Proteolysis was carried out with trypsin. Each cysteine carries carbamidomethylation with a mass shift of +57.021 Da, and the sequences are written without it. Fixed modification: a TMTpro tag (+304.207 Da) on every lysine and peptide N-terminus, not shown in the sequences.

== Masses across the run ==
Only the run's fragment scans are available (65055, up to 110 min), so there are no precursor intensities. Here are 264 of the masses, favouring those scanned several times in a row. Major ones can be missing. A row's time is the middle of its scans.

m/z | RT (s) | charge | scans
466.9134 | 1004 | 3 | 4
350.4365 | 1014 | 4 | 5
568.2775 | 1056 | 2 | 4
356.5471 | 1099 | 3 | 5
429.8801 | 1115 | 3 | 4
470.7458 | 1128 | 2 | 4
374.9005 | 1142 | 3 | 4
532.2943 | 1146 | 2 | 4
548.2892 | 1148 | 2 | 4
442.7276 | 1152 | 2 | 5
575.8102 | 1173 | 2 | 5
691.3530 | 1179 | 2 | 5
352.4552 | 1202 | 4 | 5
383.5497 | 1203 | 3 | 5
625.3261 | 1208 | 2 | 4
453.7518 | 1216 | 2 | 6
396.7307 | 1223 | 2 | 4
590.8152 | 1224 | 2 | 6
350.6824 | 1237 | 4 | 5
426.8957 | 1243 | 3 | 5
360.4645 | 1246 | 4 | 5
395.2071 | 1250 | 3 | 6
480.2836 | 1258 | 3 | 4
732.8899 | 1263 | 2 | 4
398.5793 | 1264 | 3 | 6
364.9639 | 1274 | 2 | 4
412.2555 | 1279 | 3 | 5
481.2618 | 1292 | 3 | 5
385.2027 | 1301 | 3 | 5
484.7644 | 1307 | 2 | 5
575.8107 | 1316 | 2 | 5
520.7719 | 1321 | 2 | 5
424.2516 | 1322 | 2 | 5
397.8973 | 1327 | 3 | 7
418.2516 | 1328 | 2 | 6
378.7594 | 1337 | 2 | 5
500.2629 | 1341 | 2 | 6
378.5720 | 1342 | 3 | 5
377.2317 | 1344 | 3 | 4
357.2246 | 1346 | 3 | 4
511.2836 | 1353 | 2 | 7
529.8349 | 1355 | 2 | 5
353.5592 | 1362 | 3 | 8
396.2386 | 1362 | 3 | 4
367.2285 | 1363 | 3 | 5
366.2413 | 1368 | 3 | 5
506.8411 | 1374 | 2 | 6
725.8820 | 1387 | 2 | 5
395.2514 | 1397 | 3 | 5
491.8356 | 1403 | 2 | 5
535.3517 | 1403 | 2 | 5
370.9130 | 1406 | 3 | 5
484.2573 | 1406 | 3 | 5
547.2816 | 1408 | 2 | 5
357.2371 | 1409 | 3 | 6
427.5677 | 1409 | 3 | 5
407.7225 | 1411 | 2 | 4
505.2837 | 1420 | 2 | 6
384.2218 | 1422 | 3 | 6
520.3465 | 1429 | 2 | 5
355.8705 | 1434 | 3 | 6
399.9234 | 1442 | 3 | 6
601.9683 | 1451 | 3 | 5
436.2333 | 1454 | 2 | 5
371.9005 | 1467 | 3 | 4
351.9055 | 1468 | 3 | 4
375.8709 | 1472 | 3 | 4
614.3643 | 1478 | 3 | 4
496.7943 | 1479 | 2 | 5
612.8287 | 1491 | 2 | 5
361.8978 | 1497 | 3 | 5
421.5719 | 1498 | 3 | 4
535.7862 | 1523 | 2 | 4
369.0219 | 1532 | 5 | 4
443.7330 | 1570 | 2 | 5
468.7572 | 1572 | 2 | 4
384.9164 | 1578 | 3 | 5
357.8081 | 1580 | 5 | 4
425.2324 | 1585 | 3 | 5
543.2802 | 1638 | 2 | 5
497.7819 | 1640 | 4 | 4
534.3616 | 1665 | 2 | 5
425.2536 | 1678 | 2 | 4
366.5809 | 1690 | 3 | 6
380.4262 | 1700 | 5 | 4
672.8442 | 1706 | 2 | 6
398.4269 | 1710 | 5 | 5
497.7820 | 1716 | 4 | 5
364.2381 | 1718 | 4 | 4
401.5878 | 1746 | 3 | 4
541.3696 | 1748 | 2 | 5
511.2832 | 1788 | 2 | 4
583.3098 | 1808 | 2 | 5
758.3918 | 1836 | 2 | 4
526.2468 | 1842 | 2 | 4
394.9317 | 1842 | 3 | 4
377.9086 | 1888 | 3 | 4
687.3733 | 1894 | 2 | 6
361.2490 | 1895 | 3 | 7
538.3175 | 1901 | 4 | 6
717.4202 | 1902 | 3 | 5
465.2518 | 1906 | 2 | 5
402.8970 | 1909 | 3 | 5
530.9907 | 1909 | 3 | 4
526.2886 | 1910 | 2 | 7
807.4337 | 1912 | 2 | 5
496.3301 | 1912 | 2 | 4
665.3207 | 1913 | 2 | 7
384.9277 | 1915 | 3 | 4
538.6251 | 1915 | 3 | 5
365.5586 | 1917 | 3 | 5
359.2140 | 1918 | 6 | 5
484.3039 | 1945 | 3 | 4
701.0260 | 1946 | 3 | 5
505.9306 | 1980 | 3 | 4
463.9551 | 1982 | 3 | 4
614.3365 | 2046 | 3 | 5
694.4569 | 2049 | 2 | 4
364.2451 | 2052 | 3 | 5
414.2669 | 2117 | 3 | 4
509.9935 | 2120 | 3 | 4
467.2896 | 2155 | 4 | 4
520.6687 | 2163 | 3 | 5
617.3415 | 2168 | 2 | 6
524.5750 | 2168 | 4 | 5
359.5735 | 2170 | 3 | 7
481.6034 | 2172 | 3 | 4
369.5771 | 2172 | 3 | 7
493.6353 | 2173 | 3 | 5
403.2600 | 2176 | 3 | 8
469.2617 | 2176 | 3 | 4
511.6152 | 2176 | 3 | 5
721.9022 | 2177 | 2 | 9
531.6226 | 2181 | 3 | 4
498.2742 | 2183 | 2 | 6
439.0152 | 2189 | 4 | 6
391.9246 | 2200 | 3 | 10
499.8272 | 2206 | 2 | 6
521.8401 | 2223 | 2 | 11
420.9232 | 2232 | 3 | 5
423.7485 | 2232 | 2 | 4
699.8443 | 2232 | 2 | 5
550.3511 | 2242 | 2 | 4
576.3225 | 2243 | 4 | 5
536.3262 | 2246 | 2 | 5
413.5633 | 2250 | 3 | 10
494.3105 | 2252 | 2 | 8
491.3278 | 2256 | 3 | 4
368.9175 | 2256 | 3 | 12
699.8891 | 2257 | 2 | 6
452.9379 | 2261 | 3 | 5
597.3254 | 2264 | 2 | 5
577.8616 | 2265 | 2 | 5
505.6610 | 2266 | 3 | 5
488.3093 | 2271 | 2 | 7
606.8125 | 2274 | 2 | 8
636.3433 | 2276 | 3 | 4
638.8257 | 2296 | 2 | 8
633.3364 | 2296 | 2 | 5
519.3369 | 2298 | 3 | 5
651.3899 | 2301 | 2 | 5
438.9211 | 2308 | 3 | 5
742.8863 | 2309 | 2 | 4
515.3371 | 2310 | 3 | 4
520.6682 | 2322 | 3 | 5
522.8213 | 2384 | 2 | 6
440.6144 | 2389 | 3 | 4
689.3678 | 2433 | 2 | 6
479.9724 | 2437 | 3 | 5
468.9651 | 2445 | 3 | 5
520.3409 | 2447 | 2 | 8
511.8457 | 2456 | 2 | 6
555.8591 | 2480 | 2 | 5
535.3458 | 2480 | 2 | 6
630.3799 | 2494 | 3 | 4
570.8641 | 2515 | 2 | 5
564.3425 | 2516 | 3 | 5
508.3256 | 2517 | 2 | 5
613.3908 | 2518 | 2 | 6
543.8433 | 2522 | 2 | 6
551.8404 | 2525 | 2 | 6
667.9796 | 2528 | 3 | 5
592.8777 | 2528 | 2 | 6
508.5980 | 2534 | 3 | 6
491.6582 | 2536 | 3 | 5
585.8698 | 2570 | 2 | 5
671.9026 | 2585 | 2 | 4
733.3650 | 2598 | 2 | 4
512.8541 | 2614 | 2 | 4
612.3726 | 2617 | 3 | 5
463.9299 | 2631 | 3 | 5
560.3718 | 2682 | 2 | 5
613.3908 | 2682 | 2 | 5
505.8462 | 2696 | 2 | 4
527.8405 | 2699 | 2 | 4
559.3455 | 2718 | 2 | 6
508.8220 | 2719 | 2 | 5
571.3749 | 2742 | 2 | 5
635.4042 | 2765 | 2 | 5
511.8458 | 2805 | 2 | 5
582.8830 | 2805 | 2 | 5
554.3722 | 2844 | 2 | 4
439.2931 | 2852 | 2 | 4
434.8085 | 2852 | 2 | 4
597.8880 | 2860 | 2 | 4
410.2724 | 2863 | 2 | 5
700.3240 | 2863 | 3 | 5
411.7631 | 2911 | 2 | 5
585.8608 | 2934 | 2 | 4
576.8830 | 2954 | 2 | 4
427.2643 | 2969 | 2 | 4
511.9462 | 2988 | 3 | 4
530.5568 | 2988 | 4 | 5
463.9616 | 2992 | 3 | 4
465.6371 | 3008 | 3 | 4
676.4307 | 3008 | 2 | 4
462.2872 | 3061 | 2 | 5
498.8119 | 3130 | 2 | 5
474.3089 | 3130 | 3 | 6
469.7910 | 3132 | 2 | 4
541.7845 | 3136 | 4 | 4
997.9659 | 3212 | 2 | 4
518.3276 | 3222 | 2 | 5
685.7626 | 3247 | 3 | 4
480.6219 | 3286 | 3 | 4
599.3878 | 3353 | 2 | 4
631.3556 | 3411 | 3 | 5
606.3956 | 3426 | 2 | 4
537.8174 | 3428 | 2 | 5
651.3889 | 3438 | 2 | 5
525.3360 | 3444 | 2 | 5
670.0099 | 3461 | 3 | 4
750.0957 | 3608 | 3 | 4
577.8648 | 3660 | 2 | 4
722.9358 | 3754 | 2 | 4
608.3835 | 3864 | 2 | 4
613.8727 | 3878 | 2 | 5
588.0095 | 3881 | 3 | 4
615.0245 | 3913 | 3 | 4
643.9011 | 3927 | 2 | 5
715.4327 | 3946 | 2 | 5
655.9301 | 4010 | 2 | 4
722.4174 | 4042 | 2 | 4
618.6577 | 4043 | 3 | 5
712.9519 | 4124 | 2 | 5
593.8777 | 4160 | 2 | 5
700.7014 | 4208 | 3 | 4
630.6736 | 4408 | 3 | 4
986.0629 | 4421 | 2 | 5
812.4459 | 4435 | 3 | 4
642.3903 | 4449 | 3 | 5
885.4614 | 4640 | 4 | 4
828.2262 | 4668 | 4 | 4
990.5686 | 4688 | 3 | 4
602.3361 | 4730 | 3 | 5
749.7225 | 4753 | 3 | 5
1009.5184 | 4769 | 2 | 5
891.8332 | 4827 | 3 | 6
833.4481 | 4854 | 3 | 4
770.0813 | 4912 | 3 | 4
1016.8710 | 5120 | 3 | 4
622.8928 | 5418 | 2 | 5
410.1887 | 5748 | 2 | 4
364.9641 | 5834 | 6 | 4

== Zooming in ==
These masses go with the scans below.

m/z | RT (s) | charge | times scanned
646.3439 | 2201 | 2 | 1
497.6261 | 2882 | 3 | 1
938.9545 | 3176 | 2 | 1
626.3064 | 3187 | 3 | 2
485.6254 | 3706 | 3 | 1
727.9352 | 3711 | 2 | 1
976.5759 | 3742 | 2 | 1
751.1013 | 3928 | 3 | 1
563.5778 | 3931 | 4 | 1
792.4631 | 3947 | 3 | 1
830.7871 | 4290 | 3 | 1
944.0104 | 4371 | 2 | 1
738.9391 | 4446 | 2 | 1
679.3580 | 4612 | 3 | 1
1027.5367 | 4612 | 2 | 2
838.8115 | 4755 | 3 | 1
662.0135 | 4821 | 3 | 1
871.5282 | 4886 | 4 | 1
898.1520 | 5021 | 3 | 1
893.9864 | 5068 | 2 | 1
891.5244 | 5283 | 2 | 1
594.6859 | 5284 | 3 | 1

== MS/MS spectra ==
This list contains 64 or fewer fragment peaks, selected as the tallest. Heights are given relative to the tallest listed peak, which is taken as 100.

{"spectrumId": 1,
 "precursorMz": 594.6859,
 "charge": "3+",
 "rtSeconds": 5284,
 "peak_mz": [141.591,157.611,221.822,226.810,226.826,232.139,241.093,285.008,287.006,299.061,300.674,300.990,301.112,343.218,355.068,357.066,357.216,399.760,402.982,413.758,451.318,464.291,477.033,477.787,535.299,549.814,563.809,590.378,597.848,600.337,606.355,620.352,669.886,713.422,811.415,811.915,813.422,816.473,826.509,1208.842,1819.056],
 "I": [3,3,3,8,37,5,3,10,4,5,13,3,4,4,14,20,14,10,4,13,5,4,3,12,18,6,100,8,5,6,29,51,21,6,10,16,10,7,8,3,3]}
Assignment: THGLIQDGLVLAGAL 0.99
Peaks accounted for:
- b3, 600.337
- b3^2, 300.674
- b4, 713.422
- b4^2, 357.216
- b5, 826.509
- b5^2, 413.758
- b6^2, 477.787
- b7^2, 535.299
- b8^2, 563.809
- b9^2, 620.352
- b10^2, 669.886
- int QDG, 301.112

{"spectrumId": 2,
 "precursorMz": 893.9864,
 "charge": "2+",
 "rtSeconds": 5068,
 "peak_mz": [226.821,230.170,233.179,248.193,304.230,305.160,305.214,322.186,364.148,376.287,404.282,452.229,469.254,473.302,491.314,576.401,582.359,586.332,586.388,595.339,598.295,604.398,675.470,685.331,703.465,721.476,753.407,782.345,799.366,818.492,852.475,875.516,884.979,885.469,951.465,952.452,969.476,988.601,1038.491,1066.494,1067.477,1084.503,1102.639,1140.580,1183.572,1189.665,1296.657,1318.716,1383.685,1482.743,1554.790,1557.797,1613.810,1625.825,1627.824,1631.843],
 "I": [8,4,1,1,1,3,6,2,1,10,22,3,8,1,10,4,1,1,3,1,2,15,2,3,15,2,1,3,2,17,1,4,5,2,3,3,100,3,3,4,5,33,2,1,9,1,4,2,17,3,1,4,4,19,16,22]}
Assignment: VSLVN(deam)GLNSEFFR 0.99
Peaks accounted for:
- y2, 322.186
- y3, 469.254
- y4, 598.295
- y5, 685.331
- y6, 799.366
- y8, 969.476
- y9, 1084.503
- y10, 1183.572
- y11, 1296.657
- y12, 1383.685
- b1, 404.282
- b2, 491.314
- b3, 604.398
- b4, 703.465
- b5, 818.492
- b6, 875.516
- b7, 988.601
- b8, 1102.639
- b9, 1189.665
- b10, 1318.716
- y2-17, 305.160
- y3-17, 452.229
- y6-17, 782.345
- y8-18, 951.465
- y8-17, 952.452
- y9-18, 1066.494
- y9-17, 1067.477
- b2-18, 473.302
- b3-18, 586.388
- a1, 376.287
- a3, 576.401
- a4, 675.470
- prec-18^2, 884.979
- prec-17^2, 885.469
- int SEF, 364.148
- tag ion, 305.214

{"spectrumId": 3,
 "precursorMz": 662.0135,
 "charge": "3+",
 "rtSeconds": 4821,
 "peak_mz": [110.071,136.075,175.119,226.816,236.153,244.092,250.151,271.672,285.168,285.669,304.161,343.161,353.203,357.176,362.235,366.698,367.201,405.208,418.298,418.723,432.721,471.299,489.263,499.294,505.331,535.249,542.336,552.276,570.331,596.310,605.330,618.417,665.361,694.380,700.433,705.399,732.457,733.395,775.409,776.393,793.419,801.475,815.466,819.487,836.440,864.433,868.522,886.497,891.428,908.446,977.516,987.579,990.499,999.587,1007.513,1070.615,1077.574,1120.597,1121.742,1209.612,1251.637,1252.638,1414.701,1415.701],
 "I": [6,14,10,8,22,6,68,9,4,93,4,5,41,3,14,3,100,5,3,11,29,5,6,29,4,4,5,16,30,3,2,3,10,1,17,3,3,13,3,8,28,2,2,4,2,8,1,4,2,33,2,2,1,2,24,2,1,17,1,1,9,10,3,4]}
Assignment: GHAYMLVDQIFTER 0.99
Peaks accounted for:
- y1, 175.119
- y2, 304.161
- y3, 405.208
- y4, 552.276
- y5, 665.361
- y6, 793.419
- y7, 908.446
- y8, 1007.513
- y9, 1120.597
- y10, 1251.637
- y11, 1414.701
- b1, 362.235
- b2, 499.294
- b2^2, 250.151
- b3, 570.331
- b3^2, 285.669
- b4, 733.395
- b4^2, 367.201
- b5, 864.433
- b5^2, 432.721
- b6, 977.516
- b6^2, 489.263
- b8^2, 596.310
- y4-17, 535.249
- y6-18, 775.409
- y6-17, 776.393
- a2, 471.299
- a3, 542.336
- a4, 705.399
- a5, 836.440
- int DQ, 244.092
- int VDQ, 343.161
- int DQI, 357.176
- imm H, 110.071
- imm Y, 136.075
- y10 isotope, 1252.638
- y11 isotope, 1415.701
Apparently also in the isolation window: ISINSPALADPTLITR, 3+, precursor 662.73. Ions: b2 505.331, b3 618.417, y6 700.433, b4 732.457, y7 815.466, b5 819.487, y8 886.497, b7 987.579, y9 999.587, y10 1070.615

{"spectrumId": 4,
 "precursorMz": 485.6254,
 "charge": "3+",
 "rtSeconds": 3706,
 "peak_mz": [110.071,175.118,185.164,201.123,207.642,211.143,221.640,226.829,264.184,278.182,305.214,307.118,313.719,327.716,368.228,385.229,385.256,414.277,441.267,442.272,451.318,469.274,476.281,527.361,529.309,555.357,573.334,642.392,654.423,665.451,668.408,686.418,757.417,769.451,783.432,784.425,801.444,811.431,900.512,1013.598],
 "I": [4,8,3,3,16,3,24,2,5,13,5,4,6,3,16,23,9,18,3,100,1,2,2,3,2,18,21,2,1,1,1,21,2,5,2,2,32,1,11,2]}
Assignment: HLVDLSTPLR 0.99
Peaks accounted for:
- y1, 175.118
- y3, 385.256
- y5, 573.334
- y6, 686.418
- y7, 801.444
- y8, 900.512
- y9, 1013.598
- b1, 442.272
- b1^2, 221.640
- b2, 555.357
- b2^2, 278.182
- b3, 654.423
- b3^2, 327.716
- b4, 769.451
- b4^2, 385.229
- y3-17, 368.228
- y4-17, 469.274
- y6-18, 668.408
- y7-18, 783.432
- y7-17, 784.425
- b6-18^2, 476.281
- a1, 414.277
- a2, 527.361
- int LS, 201.123
- int PL, 211.143
- int LVDL, 441.267
- imm H, 110.071
- tag ion, 305.214

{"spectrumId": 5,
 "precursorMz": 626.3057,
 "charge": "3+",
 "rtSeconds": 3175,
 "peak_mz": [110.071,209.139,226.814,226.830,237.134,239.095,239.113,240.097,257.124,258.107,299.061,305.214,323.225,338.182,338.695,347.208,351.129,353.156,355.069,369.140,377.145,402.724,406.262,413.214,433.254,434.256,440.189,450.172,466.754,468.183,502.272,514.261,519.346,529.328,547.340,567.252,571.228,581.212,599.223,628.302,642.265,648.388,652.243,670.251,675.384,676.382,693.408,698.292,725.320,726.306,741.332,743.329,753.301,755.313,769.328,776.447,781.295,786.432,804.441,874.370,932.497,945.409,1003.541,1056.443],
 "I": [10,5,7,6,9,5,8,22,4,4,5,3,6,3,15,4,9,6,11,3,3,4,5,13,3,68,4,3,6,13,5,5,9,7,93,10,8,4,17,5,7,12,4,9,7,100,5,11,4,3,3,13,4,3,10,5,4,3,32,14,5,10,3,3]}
Assignment: ELEQQAMDNTHVGT 0.99
Peaks accounted for:
- y4, 413.214
- y5, 514.261
- y6, 628.302
- y7, 743.329
- y8, 874.370
- y9, 945.409
- b1, 434.256
- b2, 547.340
- b3, 676.382
- b4, 804.441
- b5, 932.497
- b6, 1003.541
- y7-18, 725.320
- y7-17, 726.306
- y10-17, 1056.443
- b2-18, 529.328
- b4-18, 786.432
- a1, 406.262
- a2, 519.346
- a3, 648.388
- a4, 776.447
- int HV-28, 209.139
- int HV, 237.134
- int TH, 239.113
- int EQ-18, 240.097
- int QQ, 257.124
- int EQ, 258.107
- int THV, 338.182
- int NTH, 353.156
- int DNTH, 468.183
- imm H, 110.071
- tag ion, 305.214

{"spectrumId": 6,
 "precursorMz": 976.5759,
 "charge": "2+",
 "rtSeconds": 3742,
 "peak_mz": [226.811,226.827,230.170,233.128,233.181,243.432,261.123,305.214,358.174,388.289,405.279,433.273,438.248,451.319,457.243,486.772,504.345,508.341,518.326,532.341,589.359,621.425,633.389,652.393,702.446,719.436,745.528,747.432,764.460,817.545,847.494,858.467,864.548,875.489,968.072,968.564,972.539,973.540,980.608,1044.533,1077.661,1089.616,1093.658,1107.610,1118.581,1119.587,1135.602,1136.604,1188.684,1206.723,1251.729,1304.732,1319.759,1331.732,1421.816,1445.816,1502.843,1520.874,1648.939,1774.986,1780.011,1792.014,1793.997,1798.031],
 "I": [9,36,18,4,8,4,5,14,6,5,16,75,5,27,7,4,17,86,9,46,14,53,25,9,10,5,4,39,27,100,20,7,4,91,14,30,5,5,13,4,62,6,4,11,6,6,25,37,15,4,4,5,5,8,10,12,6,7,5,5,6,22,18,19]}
Assignment: QVTNQPYPVIGK 0.99
Peaks accounted for:
- y1, 451.319
- y2, 508.341
- y3, 621.425
- y5, 817.545
- y6, 980.608
- y7, 1077.661
- y9, 1319.759
- b1, 433.273
- b2, 532.341
- b3, 633.389
- b4, 747.432
- b5, 875.489
- b6, 972.539
- b7, 1135.602
- b9, 1331.732
- y8-17, 1188.684
- y11-17, 1502.843
- b5-17, 858.467
- b7-17, 1118.581
- a1, 405.279
- a2, 504.345
- a4, 719.436
- a5, 847.494
- a7, 1107.610
- int PY-28, 233.128
- int PY, 261.123
- int PYP, 358.174
- int PYPV, 457.243
- tag ion, 305.214
- b6 isotope, 973.540
- b7-17 isotope, 1119.587

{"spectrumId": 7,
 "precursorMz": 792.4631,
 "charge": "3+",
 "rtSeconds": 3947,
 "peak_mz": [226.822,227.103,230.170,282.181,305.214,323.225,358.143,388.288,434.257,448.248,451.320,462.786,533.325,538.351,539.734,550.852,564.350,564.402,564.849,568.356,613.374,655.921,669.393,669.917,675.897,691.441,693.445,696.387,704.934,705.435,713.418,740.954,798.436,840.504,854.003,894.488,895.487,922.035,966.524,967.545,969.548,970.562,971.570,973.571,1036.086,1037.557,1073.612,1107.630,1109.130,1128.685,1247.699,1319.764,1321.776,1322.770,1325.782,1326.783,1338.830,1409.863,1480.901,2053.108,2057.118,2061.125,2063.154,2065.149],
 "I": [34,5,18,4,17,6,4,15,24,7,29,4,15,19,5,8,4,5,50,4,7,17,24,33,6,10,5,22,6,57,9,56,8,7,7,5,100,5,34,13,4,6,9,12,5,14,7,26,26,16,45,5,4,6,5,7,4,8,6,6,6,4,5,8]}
Assignment: EVYKPLAAPEMSK 0.99
Peaks accounted for:
- y1, 451.320
- y2, 538.351
- y3, 669.393
- y4, 798.436
- y5, 895.487
- y5^2, 448.248
- y6, 966.524
- y7, 1037.557
- y9, 1247.699
- y10^2, 840.504
- y11^2, 922.035
- y12^2, 971.570
- b1, 434.257
- b2, 533.325
- b3, 696.387
- b4, 1128.685
- b4^2, 564.849
- b5^2, 613.374
- b6, 1338.830
- b6^2, 669.917
- b7, 1409.863
- b7^2, 705.435
- b8, 1480.901
- b8^2, 740.954
- b10^2, 854.003
- int PE, 227.103
- int PLA, 282.181
- int PEM, 358.143
- tag ion, 305.214

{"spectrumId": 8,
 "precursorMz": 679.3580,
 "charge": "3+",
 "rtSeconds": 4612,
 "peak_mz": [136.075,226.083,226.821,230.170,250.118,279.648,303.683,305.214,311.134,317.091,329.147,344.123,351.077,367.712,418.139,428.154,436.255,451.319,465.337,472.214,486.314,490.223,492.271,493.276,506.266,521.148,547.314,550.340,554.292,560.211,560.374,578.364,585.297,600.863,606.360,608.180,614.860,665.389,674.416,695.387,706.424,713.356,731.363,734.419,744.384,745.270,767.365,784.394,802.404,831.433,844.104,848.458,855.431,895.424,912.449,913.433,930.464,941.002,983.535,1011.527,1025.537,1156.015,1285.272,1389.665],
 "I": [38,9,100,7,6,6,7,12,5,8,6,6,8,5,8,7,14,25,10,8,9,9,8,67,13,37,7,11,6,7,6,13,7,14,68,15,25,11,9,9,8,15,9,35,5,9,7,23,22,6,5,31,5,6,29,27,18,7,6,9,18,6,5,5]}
Assignment: unassigned

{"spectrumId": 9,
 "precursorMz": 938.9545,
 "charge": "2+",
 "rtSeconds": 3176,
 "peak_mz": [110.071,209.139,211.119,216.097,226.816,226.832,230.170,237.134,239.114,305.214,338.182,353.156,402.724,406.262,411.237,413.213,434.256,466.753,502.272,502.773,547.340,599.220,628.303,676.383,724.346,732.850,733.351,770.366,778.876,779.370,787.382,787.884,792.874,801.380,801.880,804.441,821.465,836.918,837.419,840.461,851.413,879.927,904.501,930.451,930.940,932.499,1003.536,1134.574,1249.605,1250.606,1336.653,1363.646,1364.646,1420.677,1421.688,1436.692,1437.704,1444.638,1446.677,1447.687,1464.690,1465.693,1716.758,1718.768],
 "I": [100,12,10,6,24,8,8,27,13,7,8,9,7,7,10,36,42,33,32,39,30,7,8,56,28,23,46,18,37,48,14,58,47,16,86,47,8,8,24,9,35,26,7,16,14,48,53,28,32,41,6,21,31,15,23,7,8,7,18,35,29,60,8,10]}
The same neutral mass as scan 5, in a different charge state and at about the same time. Recurring here: that scan's b1, b2, b3, b4, b5, b6, y4 and y6.
Assignment: ELEQQAMDNTHVGT 0.99
Peaks accounted for:
- y4, 413.213
- y6, 628.303
- b1, 434.256
- b2, 547.340
- b3, 676.383
- b4, 804.441
- b5, 932.499
- b6, 1003.536
- b7, 1134.574
- b8, 1249.605
- b9, 1363.646
- b10, 1464.690
- b11^2, 801.380
- b10-18, 1446.677
- b11-17^2, 792.874
- a1, 406.262
- a5, 904.501
- a10, 1436.692
- int HV-28, 209.139
- int TH-28, 211.119
- int NT, 216.097
- int HV, 237.134
- int TH, 239.114
- int THV, 338.182
- int NTH, 353.156
- imm H, 110.071
- tag ion, 305.214
- b8 isotope, 1250.606
- b9 isotope, 1364.646
- a10 isotope, 1437.704

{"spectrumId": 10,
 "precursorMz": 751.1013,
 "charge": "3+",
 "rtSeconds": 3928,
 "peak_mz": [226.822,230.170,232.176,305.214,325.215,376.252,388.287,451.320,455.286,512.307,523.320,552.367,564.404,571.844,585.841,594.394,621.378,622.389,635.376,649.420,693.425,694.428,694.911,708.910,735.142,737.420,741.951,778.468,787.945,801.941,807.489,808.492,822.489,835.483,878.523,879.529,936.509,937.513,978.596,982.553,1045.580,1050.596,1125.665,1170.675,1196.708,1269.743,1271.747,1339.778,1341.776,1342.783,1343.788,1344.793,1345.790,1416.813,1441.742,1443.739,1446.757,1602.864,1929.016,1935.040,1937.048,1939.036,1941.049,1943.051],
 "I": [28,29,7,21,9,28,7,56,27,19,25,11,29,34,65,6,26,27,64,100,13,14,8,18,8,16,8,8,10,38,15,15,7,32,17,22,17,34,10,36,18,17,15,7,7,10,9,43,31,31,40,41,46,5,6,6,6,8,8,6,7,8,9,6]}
Assignment: GKDNFVFGEPTK 0.99
Peaks accounted for:
- y1, 451.320
- y2, 552.367
- y3, 649.420
- y3^2, 325.215
- y4, 778.468
- y5, 835.483
- y6, 982.553
- b3^2, 455.286
- b4^2, 512.307
- b5, 1170.675
- b5^2, 585.841
- b6, 1269.743
- b6^2, 635.376
- b7, 1416.813
- b7^2, 708.910
- b8^2, 737.420
- b9, 1602.864
- b9^2, 801.941
- tag ion, 305.214

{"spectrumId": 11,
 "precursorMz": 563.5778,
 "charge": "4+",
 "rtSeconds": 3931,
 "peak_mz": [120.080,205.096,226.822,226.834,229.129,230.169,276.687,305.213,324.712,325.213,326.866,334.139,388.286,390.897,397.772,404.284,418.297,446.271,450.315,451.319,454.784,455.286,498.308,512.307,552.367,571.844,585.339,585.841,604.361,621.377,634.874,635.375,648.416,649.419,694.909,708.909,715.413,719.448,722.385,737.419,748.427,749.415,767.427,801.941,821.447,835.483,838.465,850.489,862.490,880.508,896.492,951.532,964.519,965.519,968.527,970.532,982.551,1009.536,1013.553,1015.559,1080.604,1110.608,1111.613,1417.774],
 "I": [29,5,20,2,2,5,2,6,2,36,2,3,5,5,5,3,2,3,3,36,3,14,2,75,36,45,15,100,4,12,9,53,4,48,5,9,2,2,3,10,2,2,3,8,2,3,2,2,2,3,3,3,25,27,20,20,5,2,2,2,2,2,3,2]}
Same neutral mass as scan 10, in a different charge state and at about the same time. Shared peaks include that scan's b8^2, b9^2, y1, y2, y3, y3^2, y5 and y6.
Assignment: GKDNFVFGEPTK 0.99
Peaks accounted for:
- y1, 451.319
- y2, 552.367
- y2^2, 276.687
- y3, 649.419
- y3^2, 325.213
- y5, 835.483
- y6, 982.551
- b2^2, 397.772
- b3^2, 455.286
- b4^2, 512.307
- b5^2, 585.841
- b6^2, 635.375
- b7^2, 708.909
- b8^2, 737.419
- b9^2, 801.941
- y6-17, 965.519
- int FG, 205.096
- int FGE, 334.139
- imm F, 120.080
- tag ion, 305.213

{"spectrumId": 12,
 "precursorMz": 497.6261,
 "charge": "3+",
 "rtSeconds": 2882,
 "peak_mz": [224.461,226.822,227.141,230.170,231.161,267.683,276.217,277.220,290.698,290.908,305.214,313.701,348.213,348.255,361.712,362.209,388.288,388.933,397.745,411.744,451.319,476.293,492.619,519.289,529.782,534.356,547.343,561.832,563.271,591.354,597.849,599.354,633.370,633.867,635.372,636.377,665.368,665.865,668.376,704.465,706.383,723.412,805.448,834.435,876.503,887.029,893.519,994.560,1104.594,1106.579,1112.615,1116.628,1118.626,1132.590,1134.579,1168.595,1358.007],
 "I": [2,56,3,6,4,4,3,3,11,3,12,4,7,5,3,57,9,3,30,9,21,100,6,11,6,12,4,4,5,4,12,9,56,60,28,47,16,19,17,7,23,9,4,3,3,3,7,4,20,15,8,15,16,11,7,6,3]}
Assignment: RFDVAM(ox)K 0.95
Peaks accounted for:
- y1, 451.319
- b1^2, 231.161
- b3, 723.412
- b3^2, 362.209
- b4^2, 411.744
- b5, 893.519
- y2-64, 534.356
- y4-64, 704.465
- b2-17, 591.354
- b3-17, 706.383
- b4-17, 805.448
- prec-64^3, 476.293
- tag ion, 305.214

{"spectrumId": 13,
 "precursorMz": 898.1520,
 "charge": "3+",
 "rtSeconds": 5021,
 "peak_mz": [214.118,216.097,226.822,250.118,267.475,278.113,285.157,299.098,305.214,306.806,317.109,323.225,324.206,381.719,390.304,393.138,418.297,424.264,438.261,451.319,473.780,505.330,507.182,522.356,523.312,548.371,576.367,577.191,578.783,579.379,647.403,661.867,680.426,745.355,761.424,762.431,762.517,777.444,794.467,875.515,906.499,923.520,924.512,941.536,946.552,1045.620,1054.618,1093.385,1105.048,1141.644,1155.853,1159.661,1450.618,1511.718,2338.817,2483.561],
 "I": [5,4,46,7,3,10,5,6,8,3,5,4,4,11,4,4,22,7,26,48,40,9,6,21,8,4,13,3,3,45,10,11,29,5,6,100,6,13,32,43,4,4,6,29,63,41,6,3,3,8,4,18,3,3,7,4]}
Assignment: ISAADIAVNYNDSLFNTGAK 0.99
Peaks accounted for:
- y1, 451.319
- y2, 522.356
- y3, 579.379
- y4, 680.426
- y5, 794.467
- y6, 941.536
- y7, 1054.618
- y8, 1141.644
- b1, 418.297
- b2, 505.330
- b3, 576.367
- b4, 647.403
- b5, 762.431
- b6, 875.515
- b7, 946.552
- b8, 1045.620
- b9, 1159.661
- y5-17, 777.444
- y6-18, 923.520
- y6-17, 924.512
- a1, 390.304
- a3, 548.371
- int VN, 214.118
- int NT, 216.097
- int NY-28, 250.118
- int NY, 278.113
- int AVN, 285.157
- int NDS-18, 299.098
- int NDS, 317.109
- int YND, 393.138
- int NYND, 507.182
- tag ion, 305.214

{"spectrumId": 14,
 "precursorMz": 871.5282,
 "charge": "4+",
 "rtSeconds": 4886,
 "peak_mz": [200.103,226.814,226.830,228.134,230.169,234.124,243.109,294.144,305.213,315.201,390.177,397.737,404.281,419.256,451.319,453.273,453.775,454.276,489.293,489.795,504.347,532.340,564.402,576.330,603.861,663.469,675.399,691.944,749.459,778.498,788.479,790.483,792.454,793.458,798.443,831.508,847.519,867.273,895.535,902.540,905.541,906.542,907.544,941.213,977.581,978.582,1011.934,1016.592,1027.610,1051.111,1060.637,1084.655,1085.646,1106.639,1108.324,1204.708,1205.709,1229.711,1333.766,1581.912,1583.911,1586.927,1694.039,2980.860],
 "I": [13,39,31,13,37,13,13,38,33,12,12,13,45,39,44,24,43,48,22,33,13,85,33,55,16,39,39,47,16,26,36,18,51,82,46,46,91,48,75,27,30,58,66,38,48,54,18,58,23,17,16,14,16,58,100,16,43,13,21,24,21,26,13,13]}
Assignment: VGDVILDVNKQPVDTAKDVLK 0.99
Peaks accounted for:
- y1, 451.319
- y2, 564.402
- y3, 663.469
- y4, 778.498
- y7^2, 691.944
- y8^2, 749.459
- y10, 1694.039
- y10^2, 847.519
- b1, 404.281
- b3, 576.330
- b4, 675.399
- b5, 788.479
- b7, 1016.592
- b9, 1229.711
- b10^2, 831.508
- b11^2, 895.535
- b14^2, 1051.111
- b17^3, 902.540
- y9-17^2, 790.483
- prec-17^4, 867.273
- tag ion, 305.213

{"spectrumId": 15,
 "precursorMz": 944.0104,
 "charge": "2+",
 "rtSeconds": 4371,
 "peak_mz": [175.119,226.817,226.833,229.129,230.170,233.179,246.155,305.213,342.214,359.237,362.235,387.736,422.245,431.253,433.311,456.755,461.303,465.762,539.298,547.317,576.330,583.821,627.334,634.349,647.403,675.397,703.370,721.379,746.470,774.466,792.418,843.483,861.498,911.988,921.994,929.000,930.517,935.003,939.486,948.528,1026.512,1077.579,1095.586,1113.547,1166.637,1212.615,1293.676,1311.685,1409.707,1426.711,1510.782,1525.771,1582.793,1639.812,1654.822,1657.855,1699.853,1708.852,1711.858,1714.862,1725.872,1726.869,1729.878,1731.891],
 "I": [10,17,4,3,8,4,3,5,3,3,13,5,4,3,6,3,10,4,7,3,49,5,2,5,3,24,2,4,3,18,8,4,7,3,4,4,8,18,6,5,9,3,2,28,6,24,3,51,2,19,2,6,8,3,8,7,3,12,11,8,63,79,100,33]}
Assignment: GVDVVSSFASSSTLAR 0.99
Peaks accounted for:
- y1, 175.119
- y2, 246.155
- y3, 359.237
- y5, 547.317
- y6, 634.349
- y7, 721.379
- y8, 792.418
- y9, 939.486
- y10, 1026.512
- y11, 1113.547
- y12, 1212.615
- y13, 1311.685
- y14, 1426.711
- y15, 1525.771
- b1, 362.235
- b2, 461.303
- b3, 576.330
- b4, 675.397
- b5, 774.466
- b6, 861.498
- b7, 948.528
- b8, 1095.586
- b9, 1166.637
- y2-17, 229.129
- y3-17, 342.214
- y7-18, 703.370
- y13-18, 1293.676
- b6-18, 843.483
- b7-18, 930.517
- b8-18, 1077.579
- b12-18, 1409.707
- a2, 433.311
- a4, 647.403
- a5, 746.470
- prec-18^2, 935.003
- tag ion, 305.213

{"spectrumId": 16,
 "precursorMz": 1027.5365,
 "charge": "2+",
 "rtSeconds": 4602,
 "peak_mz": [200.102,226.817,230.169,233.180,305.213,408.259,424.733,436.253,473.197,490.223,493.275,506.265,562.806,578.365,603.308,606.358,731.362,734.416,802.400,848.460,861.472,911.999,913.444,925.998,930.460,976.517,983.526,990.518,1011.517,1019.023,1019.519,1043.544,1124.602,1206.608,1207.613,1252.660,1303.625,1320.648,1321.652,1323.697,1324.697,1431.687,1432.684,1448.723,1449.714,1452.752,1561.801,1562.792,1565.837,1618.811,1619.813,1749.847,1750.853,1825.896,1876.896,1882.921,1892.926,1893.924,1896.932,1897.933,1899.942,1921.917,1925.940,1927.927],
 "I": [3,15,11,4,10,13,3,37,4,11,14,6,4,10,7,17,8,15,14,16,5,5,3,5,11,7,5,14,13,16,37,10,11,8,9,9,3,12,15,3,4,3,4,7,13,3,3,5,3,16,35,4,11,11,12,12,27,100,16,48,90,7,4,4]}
Assignment: MGLQNYLQAQIREEG 0.99
Peaks accounted for:
- y4, 490.223
- y5, 603.308
- y6, 731.362
- y7, 802.400
- y8, 930.460
- y9, 1043.544
- y10, 1206.608
- y11, 1320.648
- y13, 1561.801
- y14, 1618.811
- b1, 436.253
- b2, 493.275
- b3, 606.358
- b4, 734.416
- b5, 848.460
- b6, 1011.517
- b7, 1124.602
- b8, 1252.660
- b9, 1323.697
- y4-17, 473.197
- y11-17, 1303.625
- y12-17, 1431.687
- a1, 408.259
- a3, 578.365
- a6, 983.526
- prec-17^2, 1019.023
- tag ion, 305.213
- prec-17^2 isotope, 1019.519
- y10 isotope, 1207.613
- y11 isotope, 1321.652
- b9 isotope, 1324.697
- y12-17 isotope, 1432.684

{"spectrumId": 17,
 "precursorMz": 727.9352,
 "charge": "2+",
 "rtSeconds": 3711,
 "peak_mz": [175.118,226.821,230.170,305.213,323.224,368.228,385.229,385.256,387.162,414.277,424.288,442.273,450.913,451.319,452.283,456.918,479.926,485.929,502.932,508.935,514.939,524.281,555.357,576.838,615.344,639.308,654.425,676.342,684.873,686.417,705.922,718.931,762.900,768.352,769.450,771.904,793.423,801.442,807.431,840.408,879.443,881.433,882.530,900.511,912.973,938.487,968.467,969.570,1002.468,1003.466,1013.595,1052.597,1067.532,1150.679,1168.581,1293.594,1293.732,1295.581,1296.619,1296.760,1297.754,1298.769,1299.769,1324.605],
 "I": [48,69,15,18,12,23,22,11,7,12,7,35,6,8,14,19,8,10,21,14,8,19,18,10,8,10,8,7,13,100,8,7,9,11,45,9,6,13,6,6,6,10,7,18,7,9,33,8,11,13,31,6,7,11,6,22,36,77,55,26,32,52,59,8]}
The same neutral mass as scan 4, at another charge and at about the same time. The peaks in common include scan 4's b3, b4, y1, y3, y6, y7, y8 and y9.
Assignment: HLVDLSTPLR 0.99
Peaks accounted for:
- y1, 175.118
- y3, 385.256
- y6, 686.417
- y7, 801.442
- y8, 900.511
- y9, 1013.595
- b1, 442.273
- b2, 555.357
- b3, 654.425
- b4, 769.450
- b5, 882.530
- b6, 969.570
- y3-17, 368.228
- b7-18, 1052.597
- a1, 414.277
- prec-18^2, 718.931
- tag ion, 305.213

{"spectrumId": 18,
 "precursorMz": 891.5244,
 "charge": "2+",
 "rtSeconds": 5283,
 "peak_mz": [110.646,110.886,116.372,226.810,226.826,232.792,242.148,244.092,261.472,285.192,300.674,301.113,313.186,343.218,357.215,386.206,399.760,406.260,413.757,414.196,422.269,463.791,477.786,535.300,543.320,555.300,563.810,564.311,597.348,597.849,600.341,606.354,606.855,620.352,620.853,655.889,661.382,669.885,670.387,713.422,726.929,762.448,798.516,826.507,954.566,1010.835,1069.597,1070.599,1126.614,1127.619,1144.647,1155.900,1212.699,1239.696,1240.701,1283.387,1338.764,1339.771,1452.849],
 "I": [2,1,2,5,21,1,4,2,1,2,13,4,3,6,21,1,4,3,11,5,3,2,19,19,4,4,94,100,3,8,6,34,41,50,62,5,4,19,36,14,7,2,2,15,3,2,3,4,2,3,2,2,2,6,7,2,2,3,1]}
Same neutral mass as scan 1, in a different charge state and at about the same time. Shared peaks include scan 1's b3, b4, b5, b7^2, b8^2, b9^2 and b10^2.
Assignment: THGLIQDGLVLAGAL 0.99
Peaks accounted for:
- b1, 406.260
- b2, 543.320
- b3, 600.341
- b4, 713.422
- b5, 826.507
- b6, 954.566
- b7, 1069.597
- b7^2, 535.300
- b8, 1126.614
- b8^2, 563.810
- b9, 1239.696
- b9^2, 620.352
- b10, 1338.764
- b10^2, 669.885
- y3-18, 242.148
- y4-18, 313.186
- b8-17^2, 555.300
- a5, 798.516
- int QDG, 301.113
- int IQDG, 414.196
- b8^2 isotope, 564.311
- b9^2 isotope, 620.853
- b7 isotope, 1070.599
- b8 isotope, 1127.619
- b9 isotope, 1240.701

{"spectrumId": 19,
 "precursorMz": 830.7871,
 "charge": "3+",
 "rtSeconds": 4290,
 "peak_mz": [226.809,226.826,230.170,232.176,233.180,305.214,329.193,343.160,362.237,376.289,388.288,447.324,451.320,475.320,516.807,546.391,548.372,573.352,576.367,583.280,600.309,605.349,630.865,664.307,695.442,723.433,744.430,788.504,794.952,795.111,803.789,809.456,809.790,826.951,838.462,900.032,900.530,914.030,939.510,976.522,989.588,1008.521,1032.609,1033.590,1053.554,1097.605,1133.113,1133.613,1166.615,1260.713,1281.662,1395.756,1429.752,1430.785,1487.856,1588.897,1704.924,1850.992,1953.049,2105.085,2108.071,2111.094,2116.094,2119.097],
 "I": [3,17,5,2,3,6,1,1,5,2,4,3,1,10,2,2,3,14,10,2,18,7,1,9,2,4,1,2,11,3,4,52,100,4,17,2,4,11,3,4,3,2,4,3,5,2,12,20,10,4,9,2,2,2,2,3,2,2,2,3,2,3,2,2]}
Assignment: GITFDTGGLDIKPSSAM(ox)R 0.99
Peaks accounted for:
- y6, 664.307
- y8^2, 605.349
- y13^2, 826.951
- y16^2, 1008.521
- b1, 362.237
- b2, 475.320
- b3, 576.367
- b4, 723.433
- b5, 838.462
- b6, 939.510
- b8, 1053.554
- b10, 1281.662
- b12^2, 914.030
- y3-64, 329.193
- y6-64, 600.309
- y7-64, 1032.609
- y8-64^2, 573.352
- y9-64, 1260.713
- y12-64, 1487.856
- y13-64, 1588.897
- y13-64^2, 794.952
- y15-64, 1850.992
- y16-64^2, 976.522
- y17-18, 2111.094
- a2, 447.324
- a3, 548.372
- a4, 695.442
- prec-64^3, 809.456
- int GGLD, 343.160
- tag ion, 305.214
- prec-64^3 isotope, 809.790

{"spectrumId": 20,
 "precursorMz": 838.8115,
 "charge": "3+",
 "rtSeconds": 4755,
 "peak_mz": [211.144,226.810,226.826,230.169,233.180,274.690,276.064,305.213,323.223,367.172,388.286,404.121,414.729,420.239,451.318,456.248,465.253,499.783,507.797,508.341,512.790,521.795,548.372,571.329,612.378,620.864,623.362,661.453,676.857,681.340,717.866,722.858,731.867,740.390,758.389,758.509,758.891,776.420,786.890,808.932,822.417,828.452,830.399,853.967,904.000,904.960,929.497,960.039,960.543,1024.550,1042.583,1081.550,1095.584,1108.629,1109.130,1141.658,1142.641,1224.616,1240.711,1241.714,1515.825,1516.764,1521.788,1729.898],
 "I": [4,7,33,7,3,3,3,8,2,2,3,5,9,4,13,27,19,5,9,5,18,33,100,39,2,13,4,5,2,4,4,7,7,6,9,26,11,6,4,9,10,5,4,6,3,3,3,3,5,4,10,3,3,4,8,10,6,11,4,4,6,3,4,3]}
Assignment: LGHTDTLVVCDAGLPIPK 0.99
Peaks accounted for:
- y1, 451.318
- y2, 548.372
- y2^2, 274.690
- y3, 661.453
- y4, 758.509
- b3, 612.378
- b5, 828.452
- b5^2, 414.729
- b6, 929.497
- b6^2, 465.253
- b7, 1042.583
- b7^2, 521.795
- b8, 1141.658
- b8^2, 571.329
- b9, 1240.711
- b9^2, 620.864
- b11^2, 758.389
- b13^2, 822.417
- b6-18^2, 456.248
- b7-18^2, 512.790
- int LP, 211.144
- int CD, 276.064
- int CDAG, 404.121
- tag ion, 305.213
- b11^2 isotope, 758.891
- b9 isotope, 1241.714

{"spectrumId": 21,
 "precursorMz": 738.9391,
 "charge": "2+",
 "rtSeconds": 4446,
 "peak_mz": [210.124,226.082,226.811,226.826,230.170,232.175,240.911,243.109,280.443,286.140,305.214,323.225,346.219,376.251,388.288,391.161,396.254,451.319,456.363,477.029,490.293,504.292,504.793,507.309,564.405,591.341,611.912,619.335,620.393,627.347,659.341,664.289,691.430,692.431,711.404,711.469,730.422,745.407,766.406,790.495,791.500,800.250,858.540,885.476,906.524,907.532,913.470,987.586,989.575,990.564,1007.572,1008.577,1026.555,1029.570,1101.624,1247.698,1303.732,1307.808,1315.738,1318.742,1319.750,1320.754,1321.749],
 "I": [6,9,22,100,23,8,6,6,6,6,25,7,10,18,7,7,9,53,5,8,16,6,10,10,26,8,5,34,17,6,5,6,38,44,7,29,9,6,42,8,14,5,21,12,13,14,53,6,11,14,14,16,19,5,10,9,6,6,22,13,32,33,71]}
Assignment: ANEFFIK 0.85; alternatively ANEFFLK 0.15
The I/L forms fit the peaks equally well.
Peaks accounted for, taking the likeliest candidate:
- y1, 451.319
- y2, 564.405
- y3, 711.469
- y4, 858.540
- y5, 987.586
- y6, 1101.624
- b1, 376.251
- b2, 490.293
- b3, 619.335
- b4, 766.406
- b5, 913.470
- b6, 1026.555
- a3, 591.341
- a5, 885.476
- prec-17^2, 730.422
- int NEF, 391.161
- tag ion, 305.214

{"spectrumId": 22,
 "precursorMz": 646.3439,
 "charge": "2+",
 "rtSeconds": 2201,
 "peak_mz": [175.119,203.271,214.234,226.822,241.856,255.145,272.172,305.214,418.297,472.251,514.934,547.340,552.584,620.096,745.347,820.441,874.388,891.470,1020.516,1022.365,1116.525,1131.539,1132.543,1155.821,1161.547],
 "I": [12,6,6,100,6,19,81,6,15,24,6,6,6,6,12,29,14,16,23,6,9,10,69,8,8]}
Assignment: IESGEAEPR 0.99
Peaks accounted for:
- y1, 175.119
- y2, 272.172
- y4, 472.251
- y7, 745.347
- y8, 874.388
- b1, 418.297
- b2, 547.340
- b5, 820.441
- b6, 891.470
- b7, 1020.516
- y2-17, 255.145
- tag ion, 305.214

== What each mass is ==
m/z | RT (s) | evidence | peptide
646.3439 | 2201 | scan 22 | IESGEAEPR
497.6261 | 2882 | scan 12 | RFDVAM(ox)K
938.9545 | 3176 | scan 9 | ELEQQAMDNTHVGT
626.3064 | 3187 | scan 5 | ELEQQAMDNTHVGT
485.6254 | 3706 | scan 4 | HLVDLSTPLR
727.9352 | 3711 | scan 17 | HLVDLSTPLR
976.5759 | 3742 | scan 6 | QVTNQPYPVIGK
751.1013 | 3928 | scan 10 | GKDNFVFGEPTK
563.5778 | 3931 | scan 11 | GKDNFVFGEPTK
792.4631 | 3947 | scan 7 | EVYKPLAAPEMSK
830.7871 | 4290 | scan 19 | GITFDTGGLDIKPSSAM(ox)R
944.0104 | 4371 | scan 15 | GVDVVSSFASSSTLAR
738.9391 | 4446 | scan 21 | ANEFFIK
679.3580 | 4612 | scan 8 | unknown
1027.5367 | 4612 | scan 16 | MGLQNYLQAQIREEG
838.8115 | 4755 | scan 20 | LGHTDTLVVCDAGLPIPK
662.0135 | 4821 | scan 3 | GHAYMLVDQIFTER
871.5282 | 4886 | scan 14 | VGDVILDVNKQPVDTAKDVLK
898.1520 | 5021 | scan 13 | ISAADIAVNYNDSLFNTGAK
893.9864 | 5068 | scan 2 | VSLVN(deam)GLNSEFFR
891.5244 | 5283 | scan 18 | THGLIQDGLVLAGAL
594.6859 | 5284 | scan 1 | THGLIQDGLVLAGAL